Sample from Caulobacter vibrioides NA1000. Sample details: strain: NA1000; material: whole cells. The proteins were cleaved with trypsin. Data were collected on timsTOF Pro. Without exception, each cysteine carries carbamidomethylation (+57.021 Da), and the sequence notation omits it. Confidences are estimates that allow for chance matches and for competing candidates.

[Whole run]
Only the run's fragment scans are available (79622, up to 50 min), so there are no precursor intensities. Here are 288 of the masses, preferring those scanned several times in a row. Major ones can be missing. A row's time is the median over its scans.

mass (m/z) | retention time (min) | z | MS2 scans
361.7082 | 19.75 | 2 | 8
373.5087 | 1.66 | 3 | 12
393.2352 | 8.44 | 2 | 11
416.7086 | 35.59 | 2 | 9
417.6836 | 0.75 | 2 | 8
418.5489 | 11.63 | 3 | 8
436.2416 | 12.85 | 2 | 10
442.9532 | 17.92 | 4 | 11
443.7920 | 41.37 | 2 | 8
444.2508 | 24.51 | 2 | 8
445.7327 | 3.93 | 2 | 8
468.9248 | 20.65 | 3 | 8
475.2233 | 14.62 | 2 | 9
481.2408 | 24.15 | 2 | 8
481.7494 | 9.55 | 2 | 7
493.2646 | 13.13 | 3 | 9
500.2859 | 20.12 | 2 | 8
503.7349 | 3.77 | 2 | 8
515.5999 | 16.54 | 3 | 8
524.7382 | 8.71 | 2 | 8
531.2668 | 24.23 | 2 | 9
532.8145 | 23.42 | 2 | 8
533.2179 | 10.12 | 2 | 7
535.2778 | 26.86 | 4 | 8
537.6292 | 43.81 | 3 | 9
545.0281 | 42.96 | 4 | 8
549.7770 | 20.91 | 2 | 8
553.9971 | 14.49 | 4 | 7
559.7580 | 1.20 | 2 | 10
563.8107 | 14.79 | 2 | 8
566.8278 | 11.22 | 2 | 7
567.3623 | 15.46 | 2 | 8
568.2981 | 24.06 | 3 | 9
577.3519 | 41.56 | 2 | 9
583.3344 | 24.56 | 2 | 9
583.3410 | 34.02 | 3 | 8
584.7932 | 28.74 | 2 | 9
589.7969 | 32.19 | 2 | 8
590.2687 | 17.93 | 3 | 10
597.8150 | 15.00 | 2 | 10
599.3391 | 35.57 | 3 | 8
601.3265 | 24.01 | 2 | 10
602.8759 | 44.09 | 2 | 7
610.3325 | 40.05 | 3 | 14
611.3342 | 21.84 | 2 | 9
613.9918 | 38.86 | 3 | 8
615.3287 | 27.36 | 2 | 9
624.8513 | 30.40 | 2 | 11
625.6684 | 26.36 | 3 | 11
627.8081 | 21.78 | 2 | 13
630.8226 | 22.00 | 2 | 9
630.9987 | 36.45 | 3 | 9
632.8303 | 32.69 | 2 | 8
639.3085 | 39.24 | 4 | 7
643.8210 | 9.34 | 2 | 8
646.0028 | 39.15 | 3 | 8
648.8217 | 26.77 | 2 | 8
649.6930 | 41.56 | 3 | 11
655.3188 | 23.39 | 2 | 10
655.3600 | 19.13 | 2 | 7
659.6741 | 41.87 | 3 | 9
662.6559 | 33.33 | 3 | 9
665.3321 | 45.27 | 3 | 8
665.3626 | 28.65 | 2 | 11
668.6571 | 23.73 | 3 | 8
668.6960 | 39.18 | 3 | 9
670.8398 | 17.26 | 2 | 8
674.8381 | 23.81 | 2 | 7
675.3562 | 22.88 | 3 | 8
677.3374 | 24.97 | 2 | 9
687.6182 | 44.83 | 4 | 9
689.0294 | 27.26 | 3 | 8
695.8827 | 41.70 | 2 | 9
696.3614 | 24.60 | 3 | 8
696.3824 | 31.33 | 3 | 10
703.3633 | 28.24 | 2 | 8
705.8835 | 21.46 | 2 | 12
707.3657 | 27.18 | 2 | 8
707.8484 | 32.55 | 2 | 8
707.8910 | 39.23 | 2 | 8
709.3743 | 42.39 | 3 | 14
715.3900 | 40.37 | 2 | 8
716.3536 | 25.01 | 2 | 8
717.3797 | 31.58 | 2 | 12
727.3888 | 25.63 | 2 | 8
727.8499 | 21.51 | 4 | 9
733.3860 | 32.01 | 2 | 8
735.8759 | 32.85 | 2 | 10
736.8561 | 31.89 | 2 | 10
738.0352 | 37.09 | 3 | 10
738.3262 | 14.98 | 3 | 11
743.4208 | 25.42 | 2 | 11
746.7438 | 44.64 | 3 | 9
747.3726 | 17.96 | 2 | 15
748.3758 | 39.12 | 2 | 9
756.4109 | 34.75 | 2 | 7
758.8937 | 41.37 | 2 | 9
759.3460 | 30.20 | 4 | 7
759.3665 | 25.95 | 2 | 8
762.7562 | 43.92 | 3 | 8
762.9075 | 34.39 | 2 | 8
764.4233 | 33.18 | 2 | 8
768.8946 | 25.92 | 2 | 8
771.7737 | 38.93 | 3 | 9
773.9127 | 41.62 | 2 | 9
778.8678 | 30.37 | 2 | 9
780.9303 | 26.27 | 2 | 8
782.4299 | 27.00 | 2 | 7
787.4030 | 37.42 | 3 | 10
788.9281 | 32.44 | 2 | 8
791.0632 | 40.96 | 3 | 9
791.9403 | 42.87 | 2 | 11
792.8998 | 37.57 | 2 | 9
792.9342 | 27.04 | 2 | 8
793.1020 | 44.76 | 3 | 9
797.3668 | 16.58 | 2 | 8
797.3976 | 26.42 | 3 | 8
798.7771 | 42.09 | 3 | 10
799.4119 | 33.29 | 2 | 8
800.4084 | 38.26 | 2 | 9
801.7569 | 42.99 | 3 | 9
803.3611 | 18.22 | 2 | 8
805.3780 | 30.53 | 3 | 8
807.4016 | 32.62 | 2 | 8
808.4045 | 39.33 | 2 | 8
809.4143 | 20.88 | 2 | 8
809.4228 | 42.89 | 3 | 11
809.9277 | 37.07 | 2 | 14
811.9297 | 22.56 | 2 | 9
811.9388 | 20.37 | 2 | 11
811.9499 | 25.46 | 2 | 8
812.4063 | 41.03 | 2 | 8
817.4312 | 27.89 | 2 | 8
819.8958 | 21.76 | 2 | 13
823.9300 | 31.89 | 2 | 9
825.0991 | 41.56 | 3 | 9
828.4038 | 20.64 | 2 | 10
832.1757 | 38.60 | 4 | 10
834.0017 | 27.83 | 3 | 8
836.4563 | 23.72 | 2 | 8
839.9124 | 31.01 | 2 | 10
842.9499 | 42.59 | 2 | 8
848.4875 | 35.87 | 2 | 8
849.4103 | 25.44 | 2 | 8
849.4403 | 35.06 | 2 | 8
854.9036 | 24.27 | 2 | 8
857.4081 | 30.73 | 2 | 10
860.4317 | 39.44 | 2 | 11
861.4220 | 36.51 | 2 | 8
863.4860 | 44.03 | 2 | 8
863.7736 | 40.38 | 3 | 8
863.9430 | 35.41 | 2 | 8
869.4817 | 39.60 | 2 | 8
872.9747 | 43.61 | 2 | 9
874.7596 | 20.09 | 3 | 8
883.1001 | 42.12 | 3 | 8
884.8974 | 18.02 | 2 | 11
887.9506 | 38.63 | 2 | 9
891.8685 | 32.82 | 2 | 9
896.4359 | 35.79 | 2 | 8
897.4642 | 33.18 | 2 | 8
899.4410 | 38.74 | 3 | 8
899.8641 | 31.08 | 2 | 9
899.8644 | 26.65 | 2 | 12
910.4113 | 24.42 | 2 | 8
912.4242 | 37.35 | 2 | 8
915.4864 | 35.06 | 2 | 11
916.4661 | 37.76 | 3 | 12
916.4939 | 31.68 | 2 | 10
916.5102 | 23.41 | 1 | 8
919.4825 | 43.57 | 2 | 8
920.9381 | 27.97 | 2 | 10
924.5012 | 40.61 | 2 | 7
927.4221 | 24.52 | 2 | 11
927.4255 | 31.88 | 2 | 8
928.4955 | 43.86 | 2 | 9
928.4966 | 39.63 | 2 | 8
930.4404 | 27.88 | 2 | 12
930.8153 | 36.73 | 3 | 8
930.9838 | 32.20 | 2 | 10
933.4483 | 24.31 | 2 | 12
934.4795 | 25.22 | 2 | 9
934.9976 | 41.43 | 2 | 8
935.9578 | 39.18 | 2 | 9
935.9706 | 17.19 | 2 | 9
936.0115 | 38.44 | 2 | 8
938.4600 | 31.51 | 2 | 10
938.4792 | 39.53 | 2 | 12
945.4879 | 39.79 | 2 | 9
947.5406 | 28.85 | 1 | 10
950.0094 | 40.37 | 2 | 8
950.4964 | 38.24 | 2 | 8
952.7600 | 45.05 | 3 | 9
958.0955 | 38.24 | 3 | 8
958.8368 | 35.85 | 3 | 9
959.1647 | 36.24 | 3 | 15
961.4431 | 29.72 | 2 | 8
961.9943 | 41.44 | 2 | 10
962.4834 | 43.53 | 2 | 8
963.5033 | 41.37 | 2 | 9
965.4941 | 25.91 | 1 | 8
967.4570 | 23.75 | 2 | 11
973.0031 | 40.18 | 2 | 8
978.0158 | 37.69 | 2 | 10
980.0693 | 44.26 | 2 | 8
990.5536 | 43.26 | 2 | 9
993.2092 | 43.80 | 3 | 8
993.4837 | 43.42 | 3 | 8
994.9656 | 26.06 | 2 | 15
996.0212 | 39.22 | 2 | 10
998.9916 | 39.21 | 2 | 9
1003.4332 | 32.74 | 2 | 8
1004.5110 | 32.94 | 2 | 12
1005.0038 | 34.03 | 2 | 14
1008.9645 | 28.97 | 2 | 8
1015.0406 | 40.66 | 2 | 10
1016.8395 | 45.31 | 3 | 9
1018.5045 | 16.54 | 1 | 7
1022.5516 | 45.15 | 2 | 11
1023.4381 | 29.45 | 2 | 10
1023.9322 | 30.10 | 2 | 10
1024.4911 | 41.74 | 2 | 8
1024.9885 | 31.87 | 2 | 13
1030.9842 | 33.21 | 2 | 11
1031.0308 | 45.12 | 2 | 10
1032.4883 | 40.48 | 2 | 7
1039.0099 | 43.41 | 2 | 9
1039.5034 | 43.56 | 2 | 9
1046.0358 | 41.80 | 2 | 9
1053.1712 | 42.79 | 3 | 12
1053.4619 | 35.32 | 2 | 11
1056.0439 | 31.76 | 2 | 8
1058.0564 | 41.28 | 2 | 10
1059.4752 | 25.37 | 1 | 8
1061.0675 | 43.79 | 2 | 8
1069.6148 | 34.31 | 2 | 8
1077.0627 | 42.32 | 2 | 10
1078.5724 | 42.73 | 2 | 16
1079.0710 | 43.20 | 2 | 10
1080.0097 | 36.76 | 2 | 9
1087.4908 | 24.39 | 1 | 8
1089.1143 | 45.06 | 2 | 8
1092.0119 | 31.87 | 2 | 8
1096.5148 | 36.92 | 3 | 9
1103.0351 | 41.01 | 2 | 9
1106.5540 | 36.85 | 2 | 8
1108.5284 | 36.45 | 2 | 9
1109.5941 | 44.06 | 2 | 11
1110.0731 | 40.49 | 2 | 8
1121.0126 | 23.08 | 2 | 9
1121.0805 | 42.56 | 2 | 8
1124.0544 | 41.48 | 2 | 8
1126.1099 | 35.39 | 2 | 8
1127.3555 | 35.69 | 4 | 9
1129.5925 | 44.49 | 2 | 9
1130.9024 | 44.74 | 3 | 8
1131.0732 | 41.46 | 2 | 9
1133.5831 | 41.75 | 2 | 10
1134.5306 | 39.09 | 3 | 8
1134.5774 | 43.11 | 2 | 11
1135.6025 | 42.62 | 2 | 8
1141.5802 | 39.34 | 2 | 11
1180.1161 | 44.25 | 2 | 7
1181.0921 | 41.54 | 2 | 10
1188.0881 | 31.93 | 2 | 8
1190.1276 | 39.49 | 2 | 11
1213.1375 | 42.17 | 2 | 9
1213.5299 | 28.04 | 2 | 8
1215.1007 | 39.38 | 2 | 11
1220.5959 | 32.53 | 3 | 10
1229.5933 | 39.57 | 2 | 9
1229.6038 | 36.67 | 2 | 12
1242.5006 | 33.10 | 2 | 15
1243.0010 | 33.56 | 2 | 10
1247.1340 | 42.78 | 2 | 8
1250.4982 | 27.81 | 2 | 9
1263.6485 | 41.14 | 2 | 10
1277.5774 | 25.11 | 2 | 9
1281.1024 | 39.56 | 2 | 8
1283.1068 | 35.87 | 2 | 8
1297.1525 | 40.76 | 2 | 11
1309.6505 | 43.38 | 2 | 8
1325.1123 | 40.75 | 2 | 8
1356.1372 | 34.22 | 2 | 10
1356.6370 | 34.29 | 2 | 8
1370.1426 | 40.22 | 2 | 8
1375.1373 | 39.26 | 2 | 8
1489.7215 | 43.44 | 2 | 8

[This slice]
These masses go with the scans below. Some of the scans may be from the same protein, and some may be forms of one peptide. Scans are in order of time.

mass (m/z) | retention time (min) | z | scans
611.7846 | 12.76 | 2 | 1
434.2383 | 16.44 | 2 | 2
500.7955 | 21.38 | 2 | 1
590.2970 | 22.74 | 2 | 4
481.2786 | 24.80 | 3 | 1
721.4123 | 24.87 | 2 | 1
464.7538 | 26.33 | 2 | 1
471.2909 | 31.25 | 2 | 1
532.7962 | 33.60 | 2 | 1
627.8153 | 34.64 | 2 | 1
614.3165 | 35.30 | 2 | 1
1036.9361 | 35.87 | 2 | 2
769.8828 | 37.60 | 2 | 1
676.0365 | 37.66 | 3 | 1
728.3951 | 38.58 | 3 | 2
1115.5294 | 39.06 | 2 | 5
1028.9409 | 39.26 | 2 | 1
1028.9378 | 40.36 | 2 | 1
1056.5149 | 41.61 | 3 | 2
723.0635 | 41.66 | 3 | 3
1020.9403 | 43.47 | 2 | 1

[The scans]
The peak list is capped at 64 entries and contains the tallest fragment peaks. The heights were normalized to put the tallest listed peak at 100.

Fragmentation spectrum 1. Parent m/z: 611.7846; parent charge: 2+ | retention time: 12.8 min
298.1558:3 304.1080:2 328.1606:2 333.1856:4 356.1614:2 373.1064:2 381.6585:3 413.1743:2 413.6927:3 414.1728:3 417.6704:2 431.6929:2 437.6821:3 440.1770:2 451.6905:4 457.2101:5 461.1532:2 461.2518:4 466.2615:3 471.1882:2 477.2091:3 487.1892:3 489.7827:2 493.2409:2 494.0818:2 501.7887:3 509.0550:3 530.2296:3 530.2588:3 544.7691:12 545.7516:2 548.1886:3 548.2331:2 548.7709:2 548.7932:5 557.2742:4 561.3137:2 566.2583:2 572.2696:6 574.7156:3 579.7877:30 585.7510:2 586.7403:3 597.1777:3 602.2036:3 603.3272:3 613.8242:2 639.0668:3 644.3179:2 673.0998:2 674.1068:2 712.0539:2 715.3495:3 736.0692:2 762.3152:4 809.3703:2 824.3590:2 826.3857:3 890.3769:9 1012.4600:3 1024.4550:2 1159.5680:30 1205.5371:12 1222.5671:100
Ion assignments: b3-NH3 at 298.16, y2 at 333.19, b7²⁺ at 381.66, y3 at 461.25, b9-NH3²⁺ at 530.23, y6-CH4SO at 715.35, b7 at 762.32, b8 at 890.38, b9-CH4SO at 1012.46
Call: GRTEGM[Oxidation]NQWK [60%] or anything else [40%]
From: NADP-dependent malic enzyme (CCNA_03663, A0A0H3CFK2), if the peptide is right

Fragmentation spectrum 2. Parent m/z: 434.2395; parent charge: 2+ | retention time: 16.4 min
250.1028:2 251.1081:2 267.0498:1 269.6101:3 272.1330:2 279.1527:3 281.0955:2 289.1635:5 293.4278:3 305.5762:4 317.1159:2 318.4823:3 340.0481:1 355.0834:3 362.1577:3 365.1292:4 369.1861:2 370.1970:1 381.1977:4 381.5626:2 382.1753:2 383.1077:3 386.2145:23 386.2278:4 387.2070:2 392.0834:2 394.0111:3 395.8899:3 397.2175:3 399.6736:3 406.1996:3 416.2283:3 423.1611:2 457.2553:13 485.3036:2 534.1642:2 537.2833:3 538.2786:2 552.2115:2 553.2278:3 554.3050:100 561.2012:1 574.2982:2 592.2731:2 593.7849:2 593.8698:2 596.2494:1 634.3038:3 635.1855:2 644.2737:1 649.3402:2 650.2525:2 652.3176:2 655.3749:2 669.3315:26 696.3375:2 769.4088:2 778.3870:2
Ion assignments: y3-NH3 at 272.13, y3 at 289.16, y4-NH3 at 369.19, y4 at 386.21, y5 at 457.26, y6-NH3 at 537.28, y6 at 554.31, y7 at 669.33
Call: VVDPAPGGR [99%]
From: NADP-dependent malic enzyme (CCNA_03663, A0A0H3CFK2)

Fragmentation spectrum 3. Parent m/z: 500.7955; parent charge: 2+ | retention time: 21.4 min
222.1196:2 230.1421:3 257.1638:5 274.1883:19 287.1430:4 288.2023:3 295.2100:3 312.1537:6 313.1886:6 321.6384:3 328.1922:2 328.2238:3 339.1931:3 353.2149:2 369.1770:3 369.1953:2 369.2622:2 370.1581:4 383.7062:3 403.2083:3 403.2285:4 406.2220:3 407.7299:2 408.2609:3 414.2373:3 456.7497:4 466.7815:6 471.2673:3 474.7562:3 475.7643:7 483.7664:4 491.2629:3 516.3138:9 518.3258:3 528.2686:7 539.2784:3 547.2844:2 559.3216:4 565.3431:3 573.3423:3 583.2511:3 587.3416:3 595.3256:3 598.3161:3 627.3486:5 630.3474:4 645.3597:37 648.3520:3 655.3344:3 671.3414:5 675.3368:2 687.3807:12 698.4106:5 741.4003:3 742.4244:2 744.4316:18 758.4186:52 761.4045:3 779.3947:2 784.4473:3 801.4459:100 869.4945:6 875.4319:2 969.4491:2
Ion assignments: b3 at 257.16, y2 at 274.19, y3 at 403.23, KGVE internal at 414.24, y4 at 516.31, y5-H2O at 627.35, y5 at 645.36, y6 at 744.43, y7 at 801.45
Call: AKGVELEVR [99%]
From: TonB dependent receptor (CCNA_02743, A0A0H3C9W4)

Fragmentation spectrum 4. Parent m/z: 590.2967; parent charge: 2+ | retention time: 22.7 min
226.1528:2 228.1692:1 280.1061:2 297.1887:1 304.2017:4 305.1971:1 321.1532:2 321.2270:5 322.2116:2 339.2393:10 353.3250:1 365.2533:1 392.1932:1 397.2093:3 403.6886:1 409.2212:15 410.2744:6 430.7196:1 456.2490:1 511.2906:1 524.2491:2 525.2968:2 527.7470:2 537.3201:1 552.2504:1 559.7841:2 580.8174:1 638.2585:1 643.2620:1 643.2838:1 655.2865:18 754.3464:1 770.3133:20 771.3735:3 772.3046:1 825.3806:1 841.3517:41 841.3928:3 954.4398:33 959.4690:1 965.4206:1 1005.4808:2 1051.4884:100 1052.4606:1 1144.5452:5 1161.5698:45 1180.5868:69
Ion assignments: b2 at 226.15, y2-NH3 at 321.15, b3-H2O at 321.23, b3-NH3 at 322.21, b3 at 339.24, y3-NH3 at 392.19, PIAD internal at 397.21, y3 at 409.22, b4 at 410.27, y4 at 524.25, b5 at 525.30, y5-NH3 at 638.26, y5 at 655.29, b7-NH3 at 754.35, y6 at 770.31, b7 at 771.37, b8-NH3 at 825.38, y7 at 841.35, y8 at 954.44, b9 at 1005.48, y9 at 1051.49
Call: KPIADMDAYR [99%]
From: NADP-dependent malic enzyme (CCNA_03663, A0A0H3CFK2)

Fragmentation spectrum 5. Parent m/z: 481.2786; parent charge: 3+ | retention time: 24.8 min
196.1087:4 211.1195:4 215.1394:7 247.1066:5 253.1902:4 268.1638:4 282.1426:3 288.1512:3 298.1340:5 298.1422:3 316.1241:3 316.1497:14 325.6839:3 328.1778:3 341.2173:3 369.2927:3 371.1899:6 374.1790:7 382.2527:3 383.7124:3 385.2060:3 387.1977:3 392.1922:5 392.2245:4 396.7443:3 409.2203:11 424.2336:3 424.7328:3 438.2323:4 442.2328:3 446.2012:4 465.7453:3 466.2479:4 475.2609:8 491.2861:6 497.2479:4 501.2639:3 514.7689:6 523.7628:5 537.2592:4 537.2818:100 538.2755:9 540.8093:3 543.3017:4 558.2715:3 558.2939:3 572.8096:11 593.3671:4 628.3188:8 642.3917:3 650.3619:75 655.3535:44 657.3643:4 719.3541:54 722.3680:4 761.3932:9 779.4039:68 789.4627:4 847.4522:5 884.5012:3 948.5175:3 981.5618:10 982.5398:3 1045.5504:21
Ion assignments: y3-NH3 at 387.20, y7²⁺ at 424.23, y7²⁺ iso1 at 424.73, y8-H2O²⁺ at 465.75, y4 at 475.26, y9-NH3²⁺ at 514.77, y10²⁺ at 572.81, y6-CH4SO at 655.35, y6 at 719.35, y7 at 847.45, y8-CH4SO at 884.50, y9 at 1045.55
Call: IAIVPTKPM[Oxidation]ATQR [90%]
From: NADP-dependent malic enzyme (CCNA_03663, A0A0H3CFK2)

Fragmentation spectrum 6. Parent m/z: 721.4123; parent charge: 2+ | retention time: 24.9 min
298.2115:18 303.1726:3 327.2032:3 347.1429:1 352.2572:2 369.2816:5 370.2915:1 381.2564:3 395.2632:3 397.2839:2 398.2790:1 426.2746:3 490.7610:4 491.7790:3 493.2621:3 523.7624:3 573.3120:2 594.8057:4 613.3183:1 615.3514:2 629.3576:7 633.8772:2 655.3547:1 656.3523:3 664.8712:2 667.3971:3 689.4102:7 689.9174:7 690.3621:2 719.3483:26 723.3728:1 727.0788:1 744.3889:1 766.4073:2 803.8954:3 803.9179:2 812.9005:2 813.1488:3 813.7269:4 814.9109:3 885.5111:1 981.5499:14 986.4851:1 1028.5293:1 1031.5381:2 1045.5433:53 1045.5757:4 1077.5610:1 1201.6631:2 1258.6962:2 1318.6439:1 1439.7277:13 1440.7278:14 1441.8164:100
Ion assignments: b3 at 298.21, y2 at 303.17, PTK internal at 327.20, b4 at 397.28, y11²⁺ at 629.36, y6-CH4SO at 655.35, y12-NH3²⁺ at 656.35, y12²⁺ at 664.87, precursor-CH4SO²⁺ at 689.41, precursor-CH4SO²⁺ iso1 at 689.92, y6 at 719.35, y9-CH4SO at 981.55, y9-NH3 at 1028.53, y9 at 1045.54, precursor at 1441.82
Call: IAIVPTKPM[Oxidation]ATQR [99%]
From: NADP-dependent malic enzyme (CCNA_03663, A0A0H3CFK2)

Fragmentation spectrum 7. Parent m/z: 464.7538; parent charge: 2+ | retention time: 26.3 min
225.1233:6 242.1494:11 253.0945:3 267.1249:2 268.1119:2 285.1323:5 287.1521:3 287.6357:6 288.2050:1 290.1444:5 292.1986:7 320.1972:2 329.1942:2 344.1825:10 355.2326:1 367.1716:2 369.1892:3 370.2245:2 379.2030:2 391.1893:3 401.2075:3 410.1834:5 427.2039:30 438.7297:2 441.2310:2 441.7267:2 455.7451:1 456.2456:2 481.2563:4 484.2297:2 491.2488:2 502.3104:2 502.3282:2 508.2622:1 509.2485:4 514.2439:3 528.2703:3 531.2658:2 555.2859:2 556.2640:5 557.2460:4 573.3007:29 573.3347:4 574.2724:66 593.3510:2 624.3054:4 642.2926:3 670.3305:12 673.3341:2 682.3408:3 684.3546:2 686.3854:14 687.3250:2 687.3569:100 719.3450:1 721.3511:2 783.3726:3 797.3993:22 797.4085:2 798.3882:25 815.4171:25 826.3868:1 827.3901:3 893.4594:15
Ion assignments: b2-NH3 at 225.12, b2 at 242.15, HD internal at 253.09, FH internal at 285.13, y4²⁺ at 287.64, y2 at 290.14, y5²⁺ at 344.18, b3 at 355.23, b6-NH3²⁺ at 369.19, y3-NH3 at 410.18, y3 at 427.20, precursor-H2O²⁺ at 455.75, precursor-NH3²⁺ at 456.25, y4-H2O at 556.26, y4-NH3 at 557.25, y4 at 574.27, y5-NH3 at 670.33, y5 at 687.36, y6-H2O at 797.41, y6-NH3 at 798.39, y6 at 815.42
Call: LQLFHDR [99%]
From: TonB dependent receptor (CCNA_02743, A0A0H3C9W4)

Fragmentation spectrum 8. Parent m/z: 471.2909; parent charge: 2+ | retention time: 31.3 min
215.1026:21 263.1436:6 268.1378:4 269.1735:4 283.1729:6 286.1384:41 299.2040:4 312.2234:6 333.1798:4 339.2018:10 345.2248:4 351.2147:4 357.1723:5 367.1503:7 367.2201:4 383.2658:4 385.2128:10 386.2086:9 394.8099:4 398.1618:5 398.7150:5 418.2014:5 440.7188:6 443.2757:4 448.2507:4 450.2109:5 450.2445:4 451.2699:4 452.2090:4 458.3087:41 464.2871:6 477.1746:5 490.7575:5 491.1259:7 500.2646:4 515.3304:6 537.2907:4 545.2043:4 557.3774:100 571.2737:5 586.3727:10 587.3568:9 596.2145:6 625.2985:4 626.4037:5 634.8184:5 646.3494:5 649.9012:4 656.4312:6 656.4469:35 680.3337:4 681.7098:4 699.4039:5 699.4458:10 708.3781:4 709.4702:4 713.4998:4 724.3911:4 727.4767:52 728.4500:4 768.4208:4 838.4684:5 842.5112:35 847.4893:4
Ion assignments: b2 at 215.10, b3 at 286.14, y3 at 345.22, AVVI internal at 383.27, b4 at 385.21, y4 at 458.31, y5 at 557.38, y6 at 656.45, y7 at 727.48, y8 at 842.51
Call: VDAVVIVAR [99%]
From: TonB dependent receptor (CCNA_02743, A0A0H3C9W4)

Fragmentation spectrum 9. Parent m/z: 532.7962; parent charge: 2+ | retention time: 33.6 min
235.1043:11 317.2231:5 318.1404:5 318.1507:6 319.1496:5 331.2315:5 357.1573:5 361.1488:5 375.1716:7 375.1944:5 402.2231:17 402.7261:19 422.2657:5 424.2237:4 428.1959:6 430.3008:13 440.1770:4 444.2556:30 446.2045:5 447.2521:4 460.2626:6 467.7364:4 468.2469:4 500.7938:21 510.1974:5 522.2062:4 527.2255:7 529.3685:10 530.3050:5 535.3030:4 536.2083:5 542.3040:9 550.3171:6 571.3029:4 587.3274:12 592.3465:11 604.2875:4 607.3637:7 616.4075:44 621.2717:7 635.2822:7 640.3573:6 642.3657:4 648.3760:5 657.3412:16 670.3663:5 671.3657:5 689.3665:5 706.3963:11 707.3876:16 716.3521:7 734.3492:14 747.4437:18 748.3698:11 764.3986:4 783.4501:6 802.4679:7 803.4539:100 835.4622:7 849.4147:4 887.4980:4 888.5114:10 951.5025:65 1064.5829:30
Ion assignments: b3 at 318.15, y3 at 331.23, y4 at 430.30, y9-NH3²⁺ at 467.74, precursor-CH4SO²⁺ at 500.79, y5 at 529.37, y6 at 616.41, b6 at 635.28, b7-H2O at 716.35, b7 at 734.35, y7 at 747.44, y9-CH4SO at 887.50, y9 at 951.50, precursor at 1064.58
Call: IM[Oxidation]GMSVVLAK [85%] or IMGM[Oxidation]SVVLAK [10%]
These differ only in where the modification sits.
From: NADP-dependent malic enzyme (CCNA_03663, A0A0H3CFK2)

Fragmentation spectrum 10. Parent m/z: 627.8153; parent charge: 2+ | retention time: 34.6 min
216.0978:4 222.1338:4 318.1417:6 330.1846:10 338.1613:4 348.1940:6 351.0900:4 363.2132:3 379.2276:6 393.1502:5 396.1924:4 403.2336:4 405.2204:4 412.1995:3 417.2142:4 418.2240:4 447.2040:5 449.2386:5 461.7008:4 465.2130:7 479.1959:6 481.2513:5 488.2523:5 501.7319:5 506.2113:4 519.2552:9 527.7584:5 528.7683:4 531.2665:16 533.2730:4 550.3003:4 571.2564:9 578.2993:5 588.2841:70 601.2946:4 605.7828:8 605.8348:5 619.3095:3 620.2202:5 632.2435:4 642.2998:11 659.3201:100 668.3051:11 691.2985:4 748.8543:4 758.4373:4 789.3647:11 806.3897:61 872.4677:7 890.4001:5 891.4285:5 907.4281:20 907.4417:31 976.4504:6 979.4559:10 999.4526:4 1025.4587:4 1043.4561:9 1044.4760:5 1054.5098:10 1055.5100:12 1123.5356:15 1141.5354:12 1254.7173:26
Ion assignments: b3-H2O at 330.18, b3 at 348.19, FTF internal at 396.19, y3 at 417.21, b4 at 449.24, y9²⁺ at 527.76, y4 at 531.27, y5-NH3 at 571.26, b5-H2O at 578.30, y5 at 588.28, precursor-NH3²⁺ at 619.31, y6-NH3 at 642.30, y6 at 659.32, y7-NH3 at 789.36, y7 at 806.39, y8-NH3 at 890.40, y8 at 907.44, y9 at 1054.51, y9 iso1 at 1055.51, y10-H2O at 1123.54, y10 at 1141.54
Call: LSFTFAGNNQR [99%]
From: TonB dependent receptor (CCNA_02743, A0A0H3C9W4)

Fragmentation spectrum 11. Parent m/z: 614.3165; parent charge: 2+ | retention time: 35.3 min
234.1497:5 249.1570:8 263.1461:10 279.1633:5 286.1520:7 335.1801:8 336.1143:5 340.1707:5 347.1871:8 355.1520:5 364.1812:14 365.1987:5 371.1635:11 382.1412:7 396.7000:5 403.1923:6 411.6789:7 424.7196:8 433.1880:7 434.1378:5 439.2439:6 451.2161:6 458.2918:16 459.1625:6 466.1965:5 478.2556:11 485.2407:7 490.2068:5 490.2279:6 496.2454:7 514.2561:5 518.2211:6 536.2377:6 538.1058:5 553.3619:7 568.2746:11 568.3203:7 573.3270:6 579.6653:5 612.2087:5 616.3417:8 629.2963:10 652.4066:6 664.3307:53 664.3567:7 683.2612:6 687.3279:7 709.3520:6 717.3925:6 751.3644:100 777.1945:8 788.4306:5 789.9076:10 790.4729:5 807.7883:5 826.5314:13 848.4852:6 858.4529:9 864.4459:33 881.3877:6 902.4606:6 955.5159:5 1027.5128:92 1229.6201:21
Ion assignments: b3 at 364.18, y4 at 496.25, y9²⁺ at 514.26, PADFS internal at 518.22, y6 at 664.33, y7 at 751.36, y8 at 864.45, y9 at 1027.51
Call: TVYISPADFSK [99%]
From: TonB dependent receptor (CCNA_02743, A0A0H3C9W4)

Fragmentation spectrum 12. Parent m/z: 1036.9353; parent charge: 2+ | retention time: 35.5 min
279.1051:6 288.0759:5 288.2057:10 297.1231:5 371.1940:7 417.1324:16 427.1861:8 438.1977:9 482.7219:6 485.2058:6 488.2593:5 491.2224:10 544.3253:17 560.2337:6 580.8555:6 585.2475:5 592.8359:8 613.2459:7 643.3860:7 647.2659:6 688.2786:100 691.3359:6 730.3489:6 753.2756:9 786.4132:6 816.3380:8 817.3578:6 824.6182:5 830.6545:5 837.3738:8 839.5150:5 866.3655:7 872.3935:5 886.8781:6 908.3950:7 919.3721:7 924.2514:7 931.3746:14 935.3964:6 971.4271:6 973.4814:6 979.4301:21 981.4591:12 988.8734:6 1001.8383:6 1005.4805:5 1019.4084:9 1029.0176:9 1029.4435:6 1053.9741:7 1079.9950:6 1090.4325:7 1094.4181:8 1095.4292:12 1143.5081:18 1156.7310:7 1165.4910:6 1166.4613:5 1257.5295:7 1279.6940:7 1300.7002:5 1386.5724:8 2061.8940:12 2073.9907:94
Ion assignments: b4 at 488.26, PVDDGE internal at 613.25, y7 at 688.28, y8 at 816.34, b7 at 837.37, b8 at 908.40, y9 at 931.37, b9 at 979.43, y10 at 1094.42, b11 at 1257.53
Call: ILNM[Oxidation]AM[Oxidation]MAAYDQPVDDGEG [40%] or ILNM[Oxidation]AMM[Oxidation]AAYDQPVDDGEG [40%] or ILNMAM[Oxidation]M[Oxidation]AAYDQPVDDGEG [10%]
These differ only in where the modification sits.
From: NADP-dependent malic enzyme (CCNA_03663, A0A0H3CFK2)

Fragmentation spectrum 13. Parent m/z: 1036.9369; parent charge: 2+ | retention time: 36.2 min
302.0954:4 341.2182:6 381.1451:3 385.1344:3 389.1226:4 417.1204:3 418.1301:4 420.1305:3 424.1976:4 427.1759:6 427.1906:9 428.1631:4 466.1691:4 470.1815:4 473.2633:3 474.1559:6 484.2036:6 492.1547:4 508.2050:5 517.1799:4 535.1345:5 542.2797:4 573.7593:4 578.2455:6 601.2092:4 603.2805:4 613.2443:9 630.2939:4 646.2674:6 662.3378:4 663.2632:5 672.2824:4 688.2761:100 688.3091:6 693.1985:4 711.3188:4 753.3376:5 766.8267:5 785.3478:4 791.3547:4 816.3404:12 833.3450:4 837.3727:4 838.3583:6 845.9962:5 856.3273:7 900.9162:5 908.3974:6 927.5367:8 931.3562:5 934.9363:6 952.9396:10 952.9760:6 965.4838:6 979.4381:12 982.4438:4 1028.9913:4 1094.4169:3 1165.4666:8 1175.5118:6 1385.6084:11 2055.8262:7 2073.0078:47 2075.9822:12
Ion assignments: DGE internal at 302.10, b3 at 341.22, y5-H2O at 474.16, PVDDG internal at 484.20, y5 at 492.15, PVDDGE internal at 613.24, y7 at 688.28, b6-H2O at 688.31, y8 at 816.34, b7 at 837.37, b8 at 908.40, y9 at 931.36, b9 at 979.44, y10 at 1094.42, y11 at 1165.47, b12 at 1385.61
Call: ILNM[Oxidation]AM[Oxidation]MAAYDQPVDDGEG [45%] or ILNMAM[Oxidation]M[Oxidation]AAYDQPVDDGEG [30%] or ILNM[Oxidation]AMM[Oxidation]AAYDQPVDDGEG [15%]
These differ only in where the modification sits.
From: NADP-dependent malic enzyme (CCNA_03663, A0A0H3CFK2)

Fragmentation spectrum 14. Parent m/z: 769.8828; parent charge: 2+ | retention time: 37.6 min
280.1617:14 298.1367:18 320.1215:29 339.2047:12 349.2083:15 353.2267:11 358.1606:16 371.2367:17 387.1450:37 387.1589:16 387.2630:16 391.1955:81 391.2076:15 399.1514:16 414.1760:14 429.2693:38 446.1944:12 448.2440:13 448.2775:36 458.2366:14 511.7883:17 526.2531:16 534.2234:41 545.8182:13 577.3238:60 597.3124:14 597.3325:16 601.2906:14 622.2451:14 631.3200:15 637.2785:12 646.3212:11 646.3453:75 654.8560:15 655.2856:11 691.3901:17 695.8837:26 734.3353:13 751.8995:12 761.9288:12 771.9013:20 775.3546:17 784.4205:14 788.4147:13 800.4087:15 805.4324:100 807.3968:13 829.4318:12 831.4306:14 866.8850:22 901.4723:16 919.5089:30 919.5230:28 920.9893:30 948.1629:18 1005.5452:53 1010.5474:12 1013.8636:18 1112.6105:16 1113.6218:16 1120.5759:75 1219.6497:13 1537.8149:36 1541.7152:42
Ion assignments: b3 at 320.12, y3 at 349.21, DIE internal at 358.16, y4 at 448.28, b5 at 534.22, y5 at 577.32, b7 at 734.34, y7-NH3 at 788.41, y7 at 805.43, y9 at 1005.55, y10 at 1120.58, y11 at 1219.65
Call: FGDVDSIDIEVTTK [99%]
From: NADP-dependent malic enzyme (CCNA_03663, A0A0H3CFK2)

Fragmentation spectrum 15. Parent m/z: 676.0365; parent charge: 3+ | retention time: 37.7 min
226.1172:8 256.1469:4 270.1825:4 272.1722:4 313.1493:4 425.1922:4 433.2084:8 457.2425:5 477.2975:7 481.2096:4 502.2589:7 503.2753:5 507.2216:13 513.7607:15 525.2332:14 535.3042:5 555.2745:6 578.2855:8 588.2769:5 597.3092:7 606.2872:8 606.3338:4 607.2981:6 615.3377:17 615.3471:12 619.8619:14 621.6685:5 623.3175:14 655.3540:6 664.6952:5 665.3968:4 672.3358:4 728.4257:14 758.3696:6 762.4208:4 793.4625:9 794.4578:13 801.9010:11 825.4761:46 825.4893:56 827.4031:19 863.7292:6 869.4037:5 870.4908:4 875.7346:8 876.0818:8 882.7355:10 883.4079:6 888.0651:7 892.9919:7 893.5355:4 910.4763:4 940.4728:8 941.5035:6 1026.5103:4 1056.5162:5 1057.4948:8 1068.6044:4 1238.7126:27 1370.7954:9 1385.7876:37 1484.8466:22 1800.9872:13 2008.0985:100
Ion assignments: b2 at 226.12, y2 at 272.17, b3 at 313.15, FGID internal at 433.21, y8²⁺ at 477.30, y4 at 502.26, b5-NH3 at 525.23, y5 at 615.35, y11²⁺ at 619.86, b6-H2O at 623.32, y6 at 728.43, y14²⁺ at 793.46, y7 at 825.49, b8-H2O at 827.40, b9-H2O at 940.47, b10-NH3 at 1056.52, y9 at 1068.60, y11 at 1238.71, y12 at 1385.79, y13 at 1484.85, y16 at 1800.99
Call: QPSQTVFGIDKPLIETPR [99%]
From: TonB dependent receptor (CCNA_02743, A0A0H3C9W4)

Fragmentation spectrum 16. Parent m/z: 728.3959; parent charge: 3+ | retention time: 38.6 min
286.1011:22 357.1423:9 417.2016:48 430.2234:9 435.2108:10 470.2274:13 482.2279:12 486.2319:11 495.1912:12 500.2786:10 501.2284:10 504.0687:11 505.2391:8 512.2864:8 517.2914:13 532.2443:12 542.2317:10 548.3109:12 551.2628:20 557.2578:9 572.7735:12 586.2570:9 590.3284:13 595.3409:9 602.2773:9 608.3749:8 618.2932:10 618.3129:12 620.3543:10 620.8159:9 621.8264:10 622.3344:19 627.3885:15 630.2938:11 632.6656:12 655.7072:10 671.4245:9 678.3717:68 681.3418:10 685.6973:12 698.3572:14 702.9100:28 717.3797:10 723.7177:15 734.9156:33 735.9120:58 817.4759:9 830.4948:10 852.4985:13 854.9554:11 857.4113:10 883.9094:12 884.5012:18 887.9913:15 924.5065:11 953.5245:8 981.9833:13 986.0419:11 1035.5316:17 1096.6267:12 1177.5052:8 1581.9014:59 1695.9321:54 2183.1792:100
Ion assignments: b4 at 417.20, b5-H2O at 470.23, y5-H2O at 517.29, y11²⁺ at 548.31, b6 at 602.28, y12²⁺ at 621.83, y13²⁺ at 678.37, y14-CH4SO²⁺ at 702.91, y14²⁺ at 734.92, b9-NH3 at 924.51, y20²⁺ at 1035.53, y15 at 1581.90, y16 at 1695.93, precursor at 2183.18
Call: LTDSANILIM[Oxidation]PAIHAASISTK [90%]
From: NADP-dependent malic enzyme (CCNA_03663, A0A0H3CFK2)

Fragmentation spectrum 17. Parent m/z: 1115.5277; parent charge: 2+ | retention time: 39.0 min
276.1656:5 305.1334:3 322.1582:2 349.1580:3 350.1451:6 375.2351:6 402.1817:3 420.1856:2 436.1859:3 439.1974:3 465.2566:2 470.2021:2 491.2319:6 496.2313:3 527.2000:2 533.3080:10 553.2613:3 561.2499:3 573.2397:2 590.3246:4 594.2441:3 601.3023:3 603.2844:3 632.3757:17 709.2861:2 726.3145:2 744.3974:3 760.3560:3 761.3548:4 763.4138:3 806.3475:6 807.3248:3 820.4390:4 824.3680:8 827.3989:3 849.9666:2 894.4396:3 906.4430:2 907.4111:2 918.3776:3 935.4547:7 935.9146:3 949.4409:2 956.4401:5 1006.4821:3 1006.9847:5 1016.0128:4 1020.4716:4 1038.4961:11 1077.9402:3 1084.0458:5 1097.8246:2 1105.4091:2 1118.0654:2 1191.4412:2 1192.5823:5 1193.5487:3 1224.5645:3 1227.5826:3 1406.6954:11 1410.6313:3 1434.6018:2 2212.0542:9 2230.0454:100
Ion assignments: y2 at 276.17, y3 at 375.24, b4-H2O at 402.18, b4 at 420.19, b5 at 491.23, y5 at 533.31, y6 at 632.38, y7 at 763.41, b8-H2O at 806.35, b8-NH3 at 807.32, y8 at 820.44, b8 at 824.37, b9-H2O at 907.41, y9 at 935.45, y10 at 1006.48, b10-H2O at 1020.47, b10 at 1038.50, y12 at 1192.58, b12 at 1224.56, y14 at 1406.70, b14 at 1410.63, precursor at 2230.05
Call: NSFAASM[Oxidation]VTLGEADGMVTGVTR [99%]
From: NADP-dependent malic enzyme (CCNA_03663, A0A0H3CFK2)

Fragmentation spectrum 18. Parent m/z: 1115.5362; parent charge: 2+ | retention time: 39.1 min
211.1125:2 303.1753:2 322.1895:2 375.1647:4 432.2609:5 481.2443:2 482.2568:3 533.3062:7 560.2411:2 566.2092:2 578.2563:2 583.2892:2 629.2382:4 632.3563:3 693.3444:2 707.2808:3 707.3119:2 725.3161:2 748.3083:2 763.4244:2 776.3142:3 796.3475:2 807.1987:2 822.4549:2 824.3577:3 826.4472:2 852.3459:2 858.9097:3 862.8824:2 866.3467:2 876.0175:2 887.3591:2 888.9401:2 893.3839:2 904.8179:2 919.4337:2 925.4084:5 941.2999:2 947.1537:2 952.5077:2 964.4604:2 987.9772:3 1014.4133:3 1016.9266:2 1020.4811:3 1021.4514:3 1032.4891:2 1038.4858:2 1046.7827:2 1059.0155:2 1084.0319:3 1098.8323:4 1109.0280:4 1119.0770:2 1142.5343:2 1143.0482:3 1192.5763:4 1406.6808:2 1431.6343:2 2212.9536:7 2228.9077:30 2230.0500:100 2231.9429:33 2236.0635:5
Same precursor as scan 17 and at about the same time. Recurring here: scan 17's b8, b10, y5, y7, y12 and y14.
Ion assignments: y4 at 432.26, y5 at 533.31, b6-H2O at 560.24, b6 at 578.26, b7-H2O at 707.28, y7 at 763.42, b8 at 824.36, b9 at 925.41, b10-H2O at 1020.48, b10-NH3 at 1021.45, b10 at 1038.49, y12 at 1192.58, y14 at 1406.68, precursor at 2230.05
Call: NSFAASM[Oxidation]VTLGEADGMVTGVTR [90%]
From: NADP-dependent malic enzyme (CCNA_03663, A0A0H3CFK2)

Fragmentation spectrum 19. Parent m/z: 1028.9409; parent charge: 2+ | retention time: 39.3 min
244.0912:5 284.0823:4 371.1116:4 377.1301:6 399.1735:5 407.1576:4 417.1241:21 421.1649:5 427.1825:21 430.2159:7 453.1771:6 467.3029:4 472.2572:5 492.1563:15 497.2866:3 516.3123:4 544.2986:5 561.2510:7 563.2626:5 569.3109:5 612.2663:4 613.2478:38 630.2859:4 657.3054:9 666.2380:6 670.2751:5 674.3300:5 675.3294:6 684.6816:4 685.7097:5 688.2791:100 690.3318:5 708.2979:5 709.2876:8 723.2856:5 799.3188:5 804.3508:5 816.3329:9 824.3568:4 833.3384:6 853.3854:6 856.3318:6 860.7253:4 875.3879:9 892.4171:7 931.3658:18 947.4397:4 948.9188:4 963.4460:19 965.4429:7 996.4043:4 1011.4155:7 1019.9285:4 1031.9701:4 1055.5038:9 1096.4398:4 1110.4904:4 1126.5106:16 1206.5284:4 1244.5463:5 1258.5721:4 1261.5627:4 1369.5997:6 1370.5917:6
Ion assignments: y3-H2O at 244.09, y4 at 377.13, YDQ internal at 407.16, DDGE internal at 417.12, PVDD internal at 427.18, b4 at 472.26, y5 at 492.16, PVDDGE internal at 613.25, y7-H2O at 670.28, y7 at 688.28, b6 at 690.33, y8-NH3 at 799.32, b7-NH3 at 804.35, y8 at 816.33, b8-NH3 at 875.39, b8 at 892.42, y9 at 931.37, b9 at 963.45, precursor-H2O²⁺ at 1019.93, b10 at 1126.51, b12 at 1369.60, b12 iso1 at 1370.59
Call: ILNMAM[Oxidation]MAAYDQPVDDGEG [60%] or ILNMAMM[Oxidation]AAYDQPVDDGEG [30%] or ILNM[Oxidation]AMMAAYDQPVDDGEG [5%]
These differ only in where the modification sits.
From: NADP-dependent malic enzyme (CCNA_03663, A0A0H3CFK2)

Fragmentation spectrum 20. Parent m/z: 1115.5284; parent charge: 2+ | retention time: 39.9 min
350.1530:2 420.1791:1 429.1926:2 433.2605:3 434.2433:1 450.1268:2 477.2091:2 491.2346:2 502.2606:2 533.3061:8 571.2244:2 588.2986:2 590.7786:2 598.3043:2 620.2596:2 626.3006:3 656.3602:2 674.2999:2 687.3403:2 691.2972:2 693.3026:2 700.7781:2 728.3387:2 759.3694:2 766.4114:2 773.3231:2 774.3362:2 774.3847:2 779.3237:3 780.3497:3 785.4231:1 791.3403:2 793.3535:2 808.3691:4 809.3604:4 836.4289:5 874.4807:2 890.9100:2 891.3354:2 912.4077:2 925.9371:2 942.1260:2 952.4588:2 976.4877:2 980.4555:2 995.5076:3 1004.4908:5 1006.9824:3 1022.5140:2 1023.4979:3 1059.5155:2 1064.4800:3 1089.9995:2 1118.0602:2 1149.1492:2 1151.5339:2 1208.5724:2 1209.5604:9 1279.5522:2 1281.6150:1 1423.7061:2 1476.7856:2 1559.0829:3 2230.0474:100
Ion assignments: b5 at 491.23, y5 at 533.31, b7-H2O at 691.30, b8-NH3 at 791.34, b8 at 808.37, y8 at 836.43, b10-H2O at 1004.49, b10 at 1022.51, y11 at 1151.53, b12 at 1208.57, precursor at 2230.05
Call: NSFAASMVTLGEADGM[Oxidation]VTGVTR [90%]
From: NADP-dependent malic enzyme (CCNA_03663, A0A0H3CFK2)

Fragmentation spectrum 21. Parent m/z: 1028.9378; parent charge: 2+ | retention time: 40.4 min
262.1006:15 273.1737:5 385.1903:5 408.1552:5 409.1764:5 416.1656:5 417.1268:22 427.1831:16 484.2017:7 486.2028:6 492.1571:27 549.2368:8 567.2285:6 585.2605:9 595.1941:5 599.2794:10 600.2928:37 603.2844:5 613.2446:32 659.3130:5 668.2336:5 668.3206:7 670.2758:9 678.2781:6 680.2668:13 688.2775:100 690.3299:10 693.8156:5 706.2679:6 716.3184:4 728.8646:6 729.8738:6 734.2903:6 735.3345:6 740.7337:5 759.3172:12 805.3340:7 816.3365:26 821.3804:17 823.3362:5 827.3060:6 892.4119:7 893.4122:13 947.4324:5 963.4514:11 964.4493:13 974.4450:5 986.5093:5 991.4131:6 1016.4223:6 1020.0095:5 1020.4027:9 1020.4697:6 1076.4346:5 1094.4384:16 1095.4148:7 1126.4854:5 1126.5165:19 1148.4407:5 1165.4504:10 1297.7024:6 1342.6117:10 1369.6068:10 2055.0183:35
Ion assignments: y3 at 262.10, DDGE internal at 417.13, PVDD internal at 427.18, PVDDG internal at 484.20, y5 at 492.16, PVDDGE internal at 613.24, y7-H2O at 670.28, y7 at 688.28, b6 at 690.33, y8 at 816.34, b7 at 821.38, b8 at 892.41, b9 at 963.45, b9 iso1 at 964.45, y10-H2O at 1076.43, y10 at 1094.44, b10 at 1126.52, y11-NH3 at 1148.44, y11 at 1165.45, b12 at 1369.61
Call: ILNMAM[Oxidation]MAAYDQPVDDGEG [50%] or ILNM[Oxidation]AMMAAYDQPVDDGEG [45%]
These differ only in where the modification sits.
From: NADP-dependent malic enzyme (CCNA_03663, A0A0H3CFK2)

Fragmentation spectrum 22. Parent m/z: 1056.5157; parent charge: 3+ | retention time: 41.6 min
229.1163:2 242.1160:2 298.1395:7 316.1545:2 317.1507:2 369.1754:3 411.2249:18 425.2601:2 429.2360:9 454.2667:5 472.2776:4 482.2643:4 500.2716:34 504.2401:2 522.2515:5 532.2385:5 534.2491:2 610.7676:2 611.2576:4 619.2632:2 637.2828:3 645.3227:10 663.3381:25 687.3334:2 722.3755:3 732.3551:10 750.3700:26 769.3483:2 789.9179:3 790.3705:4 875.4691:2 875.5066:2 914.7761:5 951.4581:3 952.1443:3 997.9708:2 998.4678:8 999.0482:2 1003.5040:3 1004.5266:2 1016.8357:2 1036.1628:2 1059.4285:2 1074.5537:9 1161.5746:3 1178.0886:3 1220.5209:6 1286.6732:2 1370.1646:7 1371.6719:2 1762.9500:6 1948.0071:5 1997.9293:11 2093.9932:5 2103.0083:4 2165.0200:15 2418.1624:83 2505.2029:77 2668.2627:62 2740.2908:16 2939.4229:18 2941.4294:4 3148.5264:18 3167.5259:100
Ion assignments: b2 at 229.12, SPG internal at 242.12, b3-H2O at 298.14, b3 at 316.15, b4-H2O at 411.22, b4 at 429.24, a5 at 472.28, b5-H2O at 482.26, b5 at 500.27, y10²⁺ at 610.77, b6-H2O at 645.32, b6 at 663.34, a7 at 722.38, b7-H2O at 732.36, b7 at 750.37, y6 at 790.37, y18²⁺ at 997.97, b10 at 1003.50, b11 at 1074.55, y10 at 1220.52, y26²⁺ at 1370.16, b20 at 1948.01, y19 at 2093.99, y20 at 2165.02, y23 at 2418.16, y24 at 2505.20, y25 at 2668.26, y28 at 2939.42, precursor at 3167.53
Call: DLSLAYSPGVAVPVHAIAADPDM[Oxidation]AYEYTSK [90%]
From: NADP-dependent malic enzyme (CCNA_03663, A0A0H3CFK2)

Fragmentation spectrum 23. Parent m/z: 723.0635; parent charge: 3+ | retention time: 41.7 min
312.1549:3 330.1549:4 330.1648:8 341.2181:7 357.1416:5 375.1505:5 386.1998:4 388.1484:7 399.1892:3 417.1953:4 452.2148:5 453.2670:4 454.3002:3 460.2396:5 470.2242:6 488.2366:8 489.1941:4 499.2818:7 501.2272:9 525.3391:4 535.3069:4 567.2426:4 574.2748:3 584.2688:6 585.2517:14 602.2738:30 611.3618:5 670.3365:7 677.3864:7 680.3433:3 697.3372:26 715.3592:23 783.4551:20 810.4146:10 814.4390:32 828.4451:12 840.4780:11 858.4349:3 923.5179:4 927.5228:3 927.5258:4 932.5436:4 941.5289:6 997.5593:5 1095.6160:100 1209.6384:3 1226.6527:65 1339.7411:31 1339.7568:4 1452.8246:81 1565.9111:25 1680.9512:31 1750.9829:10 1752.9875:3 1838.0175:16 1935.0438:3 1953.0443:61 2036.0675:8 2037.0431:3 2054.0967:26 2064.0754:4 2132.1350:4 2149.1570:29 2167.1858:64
Against scan 16, this peptide measures about 16.00 Da lighter. Shared peaks include that scan's b4 and b6. Moved by the same mass: that scan's y15 to 1565.91.
Ion assignments: b3-H2O at 312.15, b3 at 330.16, NIL internal at 341.22, TDSA internal at 375.15, SANI internal at 386.20, DSAN internal at 388.15, b4-H2O at 399.19, b4 at 417.20, NILI internal at 454.30, a5 at 460.24, b5-H2O at 470.22, b5 at 488.24, y5 at 535.31, b6-H2O at 584.27, b6-NH3 at 585.25, b6 at 602.27, y7 at 677.39, b7 at 715.36, y15²⁺ at 783.46, y8 at 814.44, b8 at 828.45, y16²⁺ at 840.48, b9-H2O at 923.52, y9 at 927.53, b9 at 941.53, y11 at 1095.62, y12-NH3 at 1209.64, y12 at 1226.65, y13 at 1339.74, y14 at 1452.82, y15 at 1565.91, y17 at 1750.98, y18 at 1838.02, y19-H2O at 1935.04, y19 at 1953.04, y20-H2O at 2036.07, y20-NH3 at 2037.04, y20 at 2054.10, precursor at 2167.19
Call: LTDSANILIMPAIHAASISTK [99%]
From: NADP-dependent malic enzyme (CCNA_03663, A0A0H3CFK2)

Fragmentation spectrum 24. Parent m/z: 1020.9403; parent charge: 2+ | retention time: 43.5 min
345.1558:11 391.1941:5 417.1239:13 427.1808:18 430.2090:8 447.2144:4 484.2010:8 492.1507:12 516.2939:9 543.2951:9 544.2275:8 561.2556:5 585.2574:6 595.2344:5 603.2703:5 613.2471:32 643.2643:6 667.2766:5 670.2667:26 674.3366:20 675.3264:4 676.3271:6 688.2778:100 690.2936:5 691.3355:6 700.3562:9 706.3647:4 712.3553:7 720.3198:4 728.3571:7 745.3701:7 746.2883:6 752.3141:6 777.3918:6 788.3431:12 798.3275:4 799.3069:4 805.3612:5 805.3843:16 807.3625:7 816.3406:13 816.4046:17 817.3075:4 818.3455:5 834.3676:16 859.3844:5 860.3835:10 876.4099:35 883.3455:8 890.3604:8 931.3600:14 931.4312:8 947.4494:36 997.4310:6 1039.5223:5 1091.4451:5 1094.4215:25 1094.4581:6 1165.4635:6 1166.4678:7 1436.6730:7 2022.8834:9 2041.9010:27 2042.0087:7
Ion assignments: DDGE internal at 417.12, PVDD internal at 427.18, LNMA internal at 430.21, PVDDG internal at 484.20, y5 at 492.15, b5 at 543.30, PVDDGE internal at 613.25, y7-H2O at 670.27, b6 at 674.34, y7 at 688.28, b7-NH3 at 788.34, y8-H2O at 798.33, y8-NH3 at 799.31, b7 at 805.38, y8 at 816.34, b8-NH3 at 859.38, b8 at 876.41, y9 at 931.36, b9 at 947.45, y10 at 1094.42, y11 at 1165.46, y11 iso1 at 1166.47
Call: ILNMAMMAAYDQPVDDGEG [99%]
From: NADP-dependent malic enzyme (CCNA_03663, A0A0H3CFK2)

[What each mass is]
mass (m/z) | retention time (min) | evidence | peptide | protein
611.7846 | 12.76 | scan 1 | GRTEGM[Oxidation]NQWK (uncertain) | NADP-dependent malic enzyme (A0A0H3CFK2), if the peptide is right
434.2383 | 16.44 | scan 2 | VVDPAPGGR | NADP-dependent malic enzyme (A0A0H3CFK2)
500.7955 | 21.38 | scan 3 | AKGVELEVR | TonB dependent receptor (A0A0H3C9W4)
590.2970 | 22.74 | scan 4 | KPIADMDAYR | NADP-dependent malic enzyme (A0A0H3CFK2)
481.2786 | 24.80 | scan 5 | IAIVPTKPM[Oxidation]ATQR | NADP-dependent malic enzyme (A0A0H3CFK2)
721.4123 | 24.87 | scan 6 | IAIVPTKPM[Oxidation]ATQR | NADP-dependent malic enzyme (A0A0H3CFK2)
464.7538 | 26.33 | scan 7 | LQLFHDR | TonB dependent receptor (A0A0H3C9W4)
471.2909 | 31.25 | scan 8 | VDAVVIVAR | TonB dependent receptor (A0A0H3C9W4)
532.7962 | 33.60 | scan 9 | IM[Oxidation]GMSVVLAK (site uncertain) | NADP-dependent malic enzyme (A0A0H3CFK2)
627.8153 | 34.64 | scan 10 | LSFTFAGNNQR | TonB dependent receptor (A0A0H3C9W4)
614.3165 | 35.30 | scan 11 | TVYISPADFSK | TonB dependent receptor (A0A0H3C9W4)
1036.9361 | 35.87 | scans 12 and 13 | ILNM[Oxidation]AM[Oxidation]MAAYDQPVDDGEG (site uncertain) | NADP-dependent malic enzyme (A0A0H3CFK2)
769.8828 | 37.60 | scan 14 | FGDVDSIDIEVTTK | NADP-dependent malic enzyme (A0A0H3CFK2)
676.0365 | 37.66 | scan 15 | QPSQTVFGIDKPLIETPR | TonB dependent receptor (A0A0H3C9W4)
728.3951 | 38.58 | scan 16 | LTDSANILIM[Oxidation]PAIHAASISTK | NADP-dependent malic enzyme (A0A0H3CFK2)
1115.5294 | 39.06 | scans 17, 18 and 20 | NSFAASM[Oxidation]VTLGEADGMVTGVTR | NADP-dependent malic enzyme (A0A0H3CFK2)
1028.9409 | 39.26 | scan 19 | ILNMAM[Oxidation]MAAYDQPVDDGEG (site uncertain) | NADP-dependent malic enzyme (A0A0H3CFK2)
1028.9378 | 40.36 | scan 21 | ILNMAM[Oxidation]MAAYDQPVDDGEG (site uncertain) | NADP-dependent malic enzyme (A0A0H3CFK2)
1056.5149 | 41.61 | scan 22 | DLSLAYSPGVAVPVHAIAADPDM[Oxidation]AYEYTSK | NADP-dependent malic enzyme (A0A0H3CFK2)
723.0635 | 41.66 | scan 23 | LTDSANILIMPAIHAASISTK | NADP-dependent malic enzyme (A0A0H3CFK2)
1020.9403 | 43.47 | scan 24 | ILNMAMMAAYDQPVDDGEG | NADP-dependent malic enzyme (A0A0H3CFK2)

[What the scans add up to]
- Scans 2, 4, 5, 6, 9, 12, 13, 14, 16, 17, 18, 19, 20, 21, 22, 23 and 24: 9 peptides of NADP-dependent malic enzyme (CCNA_03663, A0A0H3CFK2). These scans cover residues 31-73, 111-124, 417-426, 545-566, 578-596, 694-714 and 748-766 of its 766 residues. Scan 1 may belong here too.
- Scans 3, 7, 8, 10, 11 and 15: 6 peptides of TonB dependent receptor (CCNA_02743, A0A0H3C9W4). These scans cover residues 36-44, 53-70, 341-351, 373-379, 624-632 and 639-649 of its 802 residues.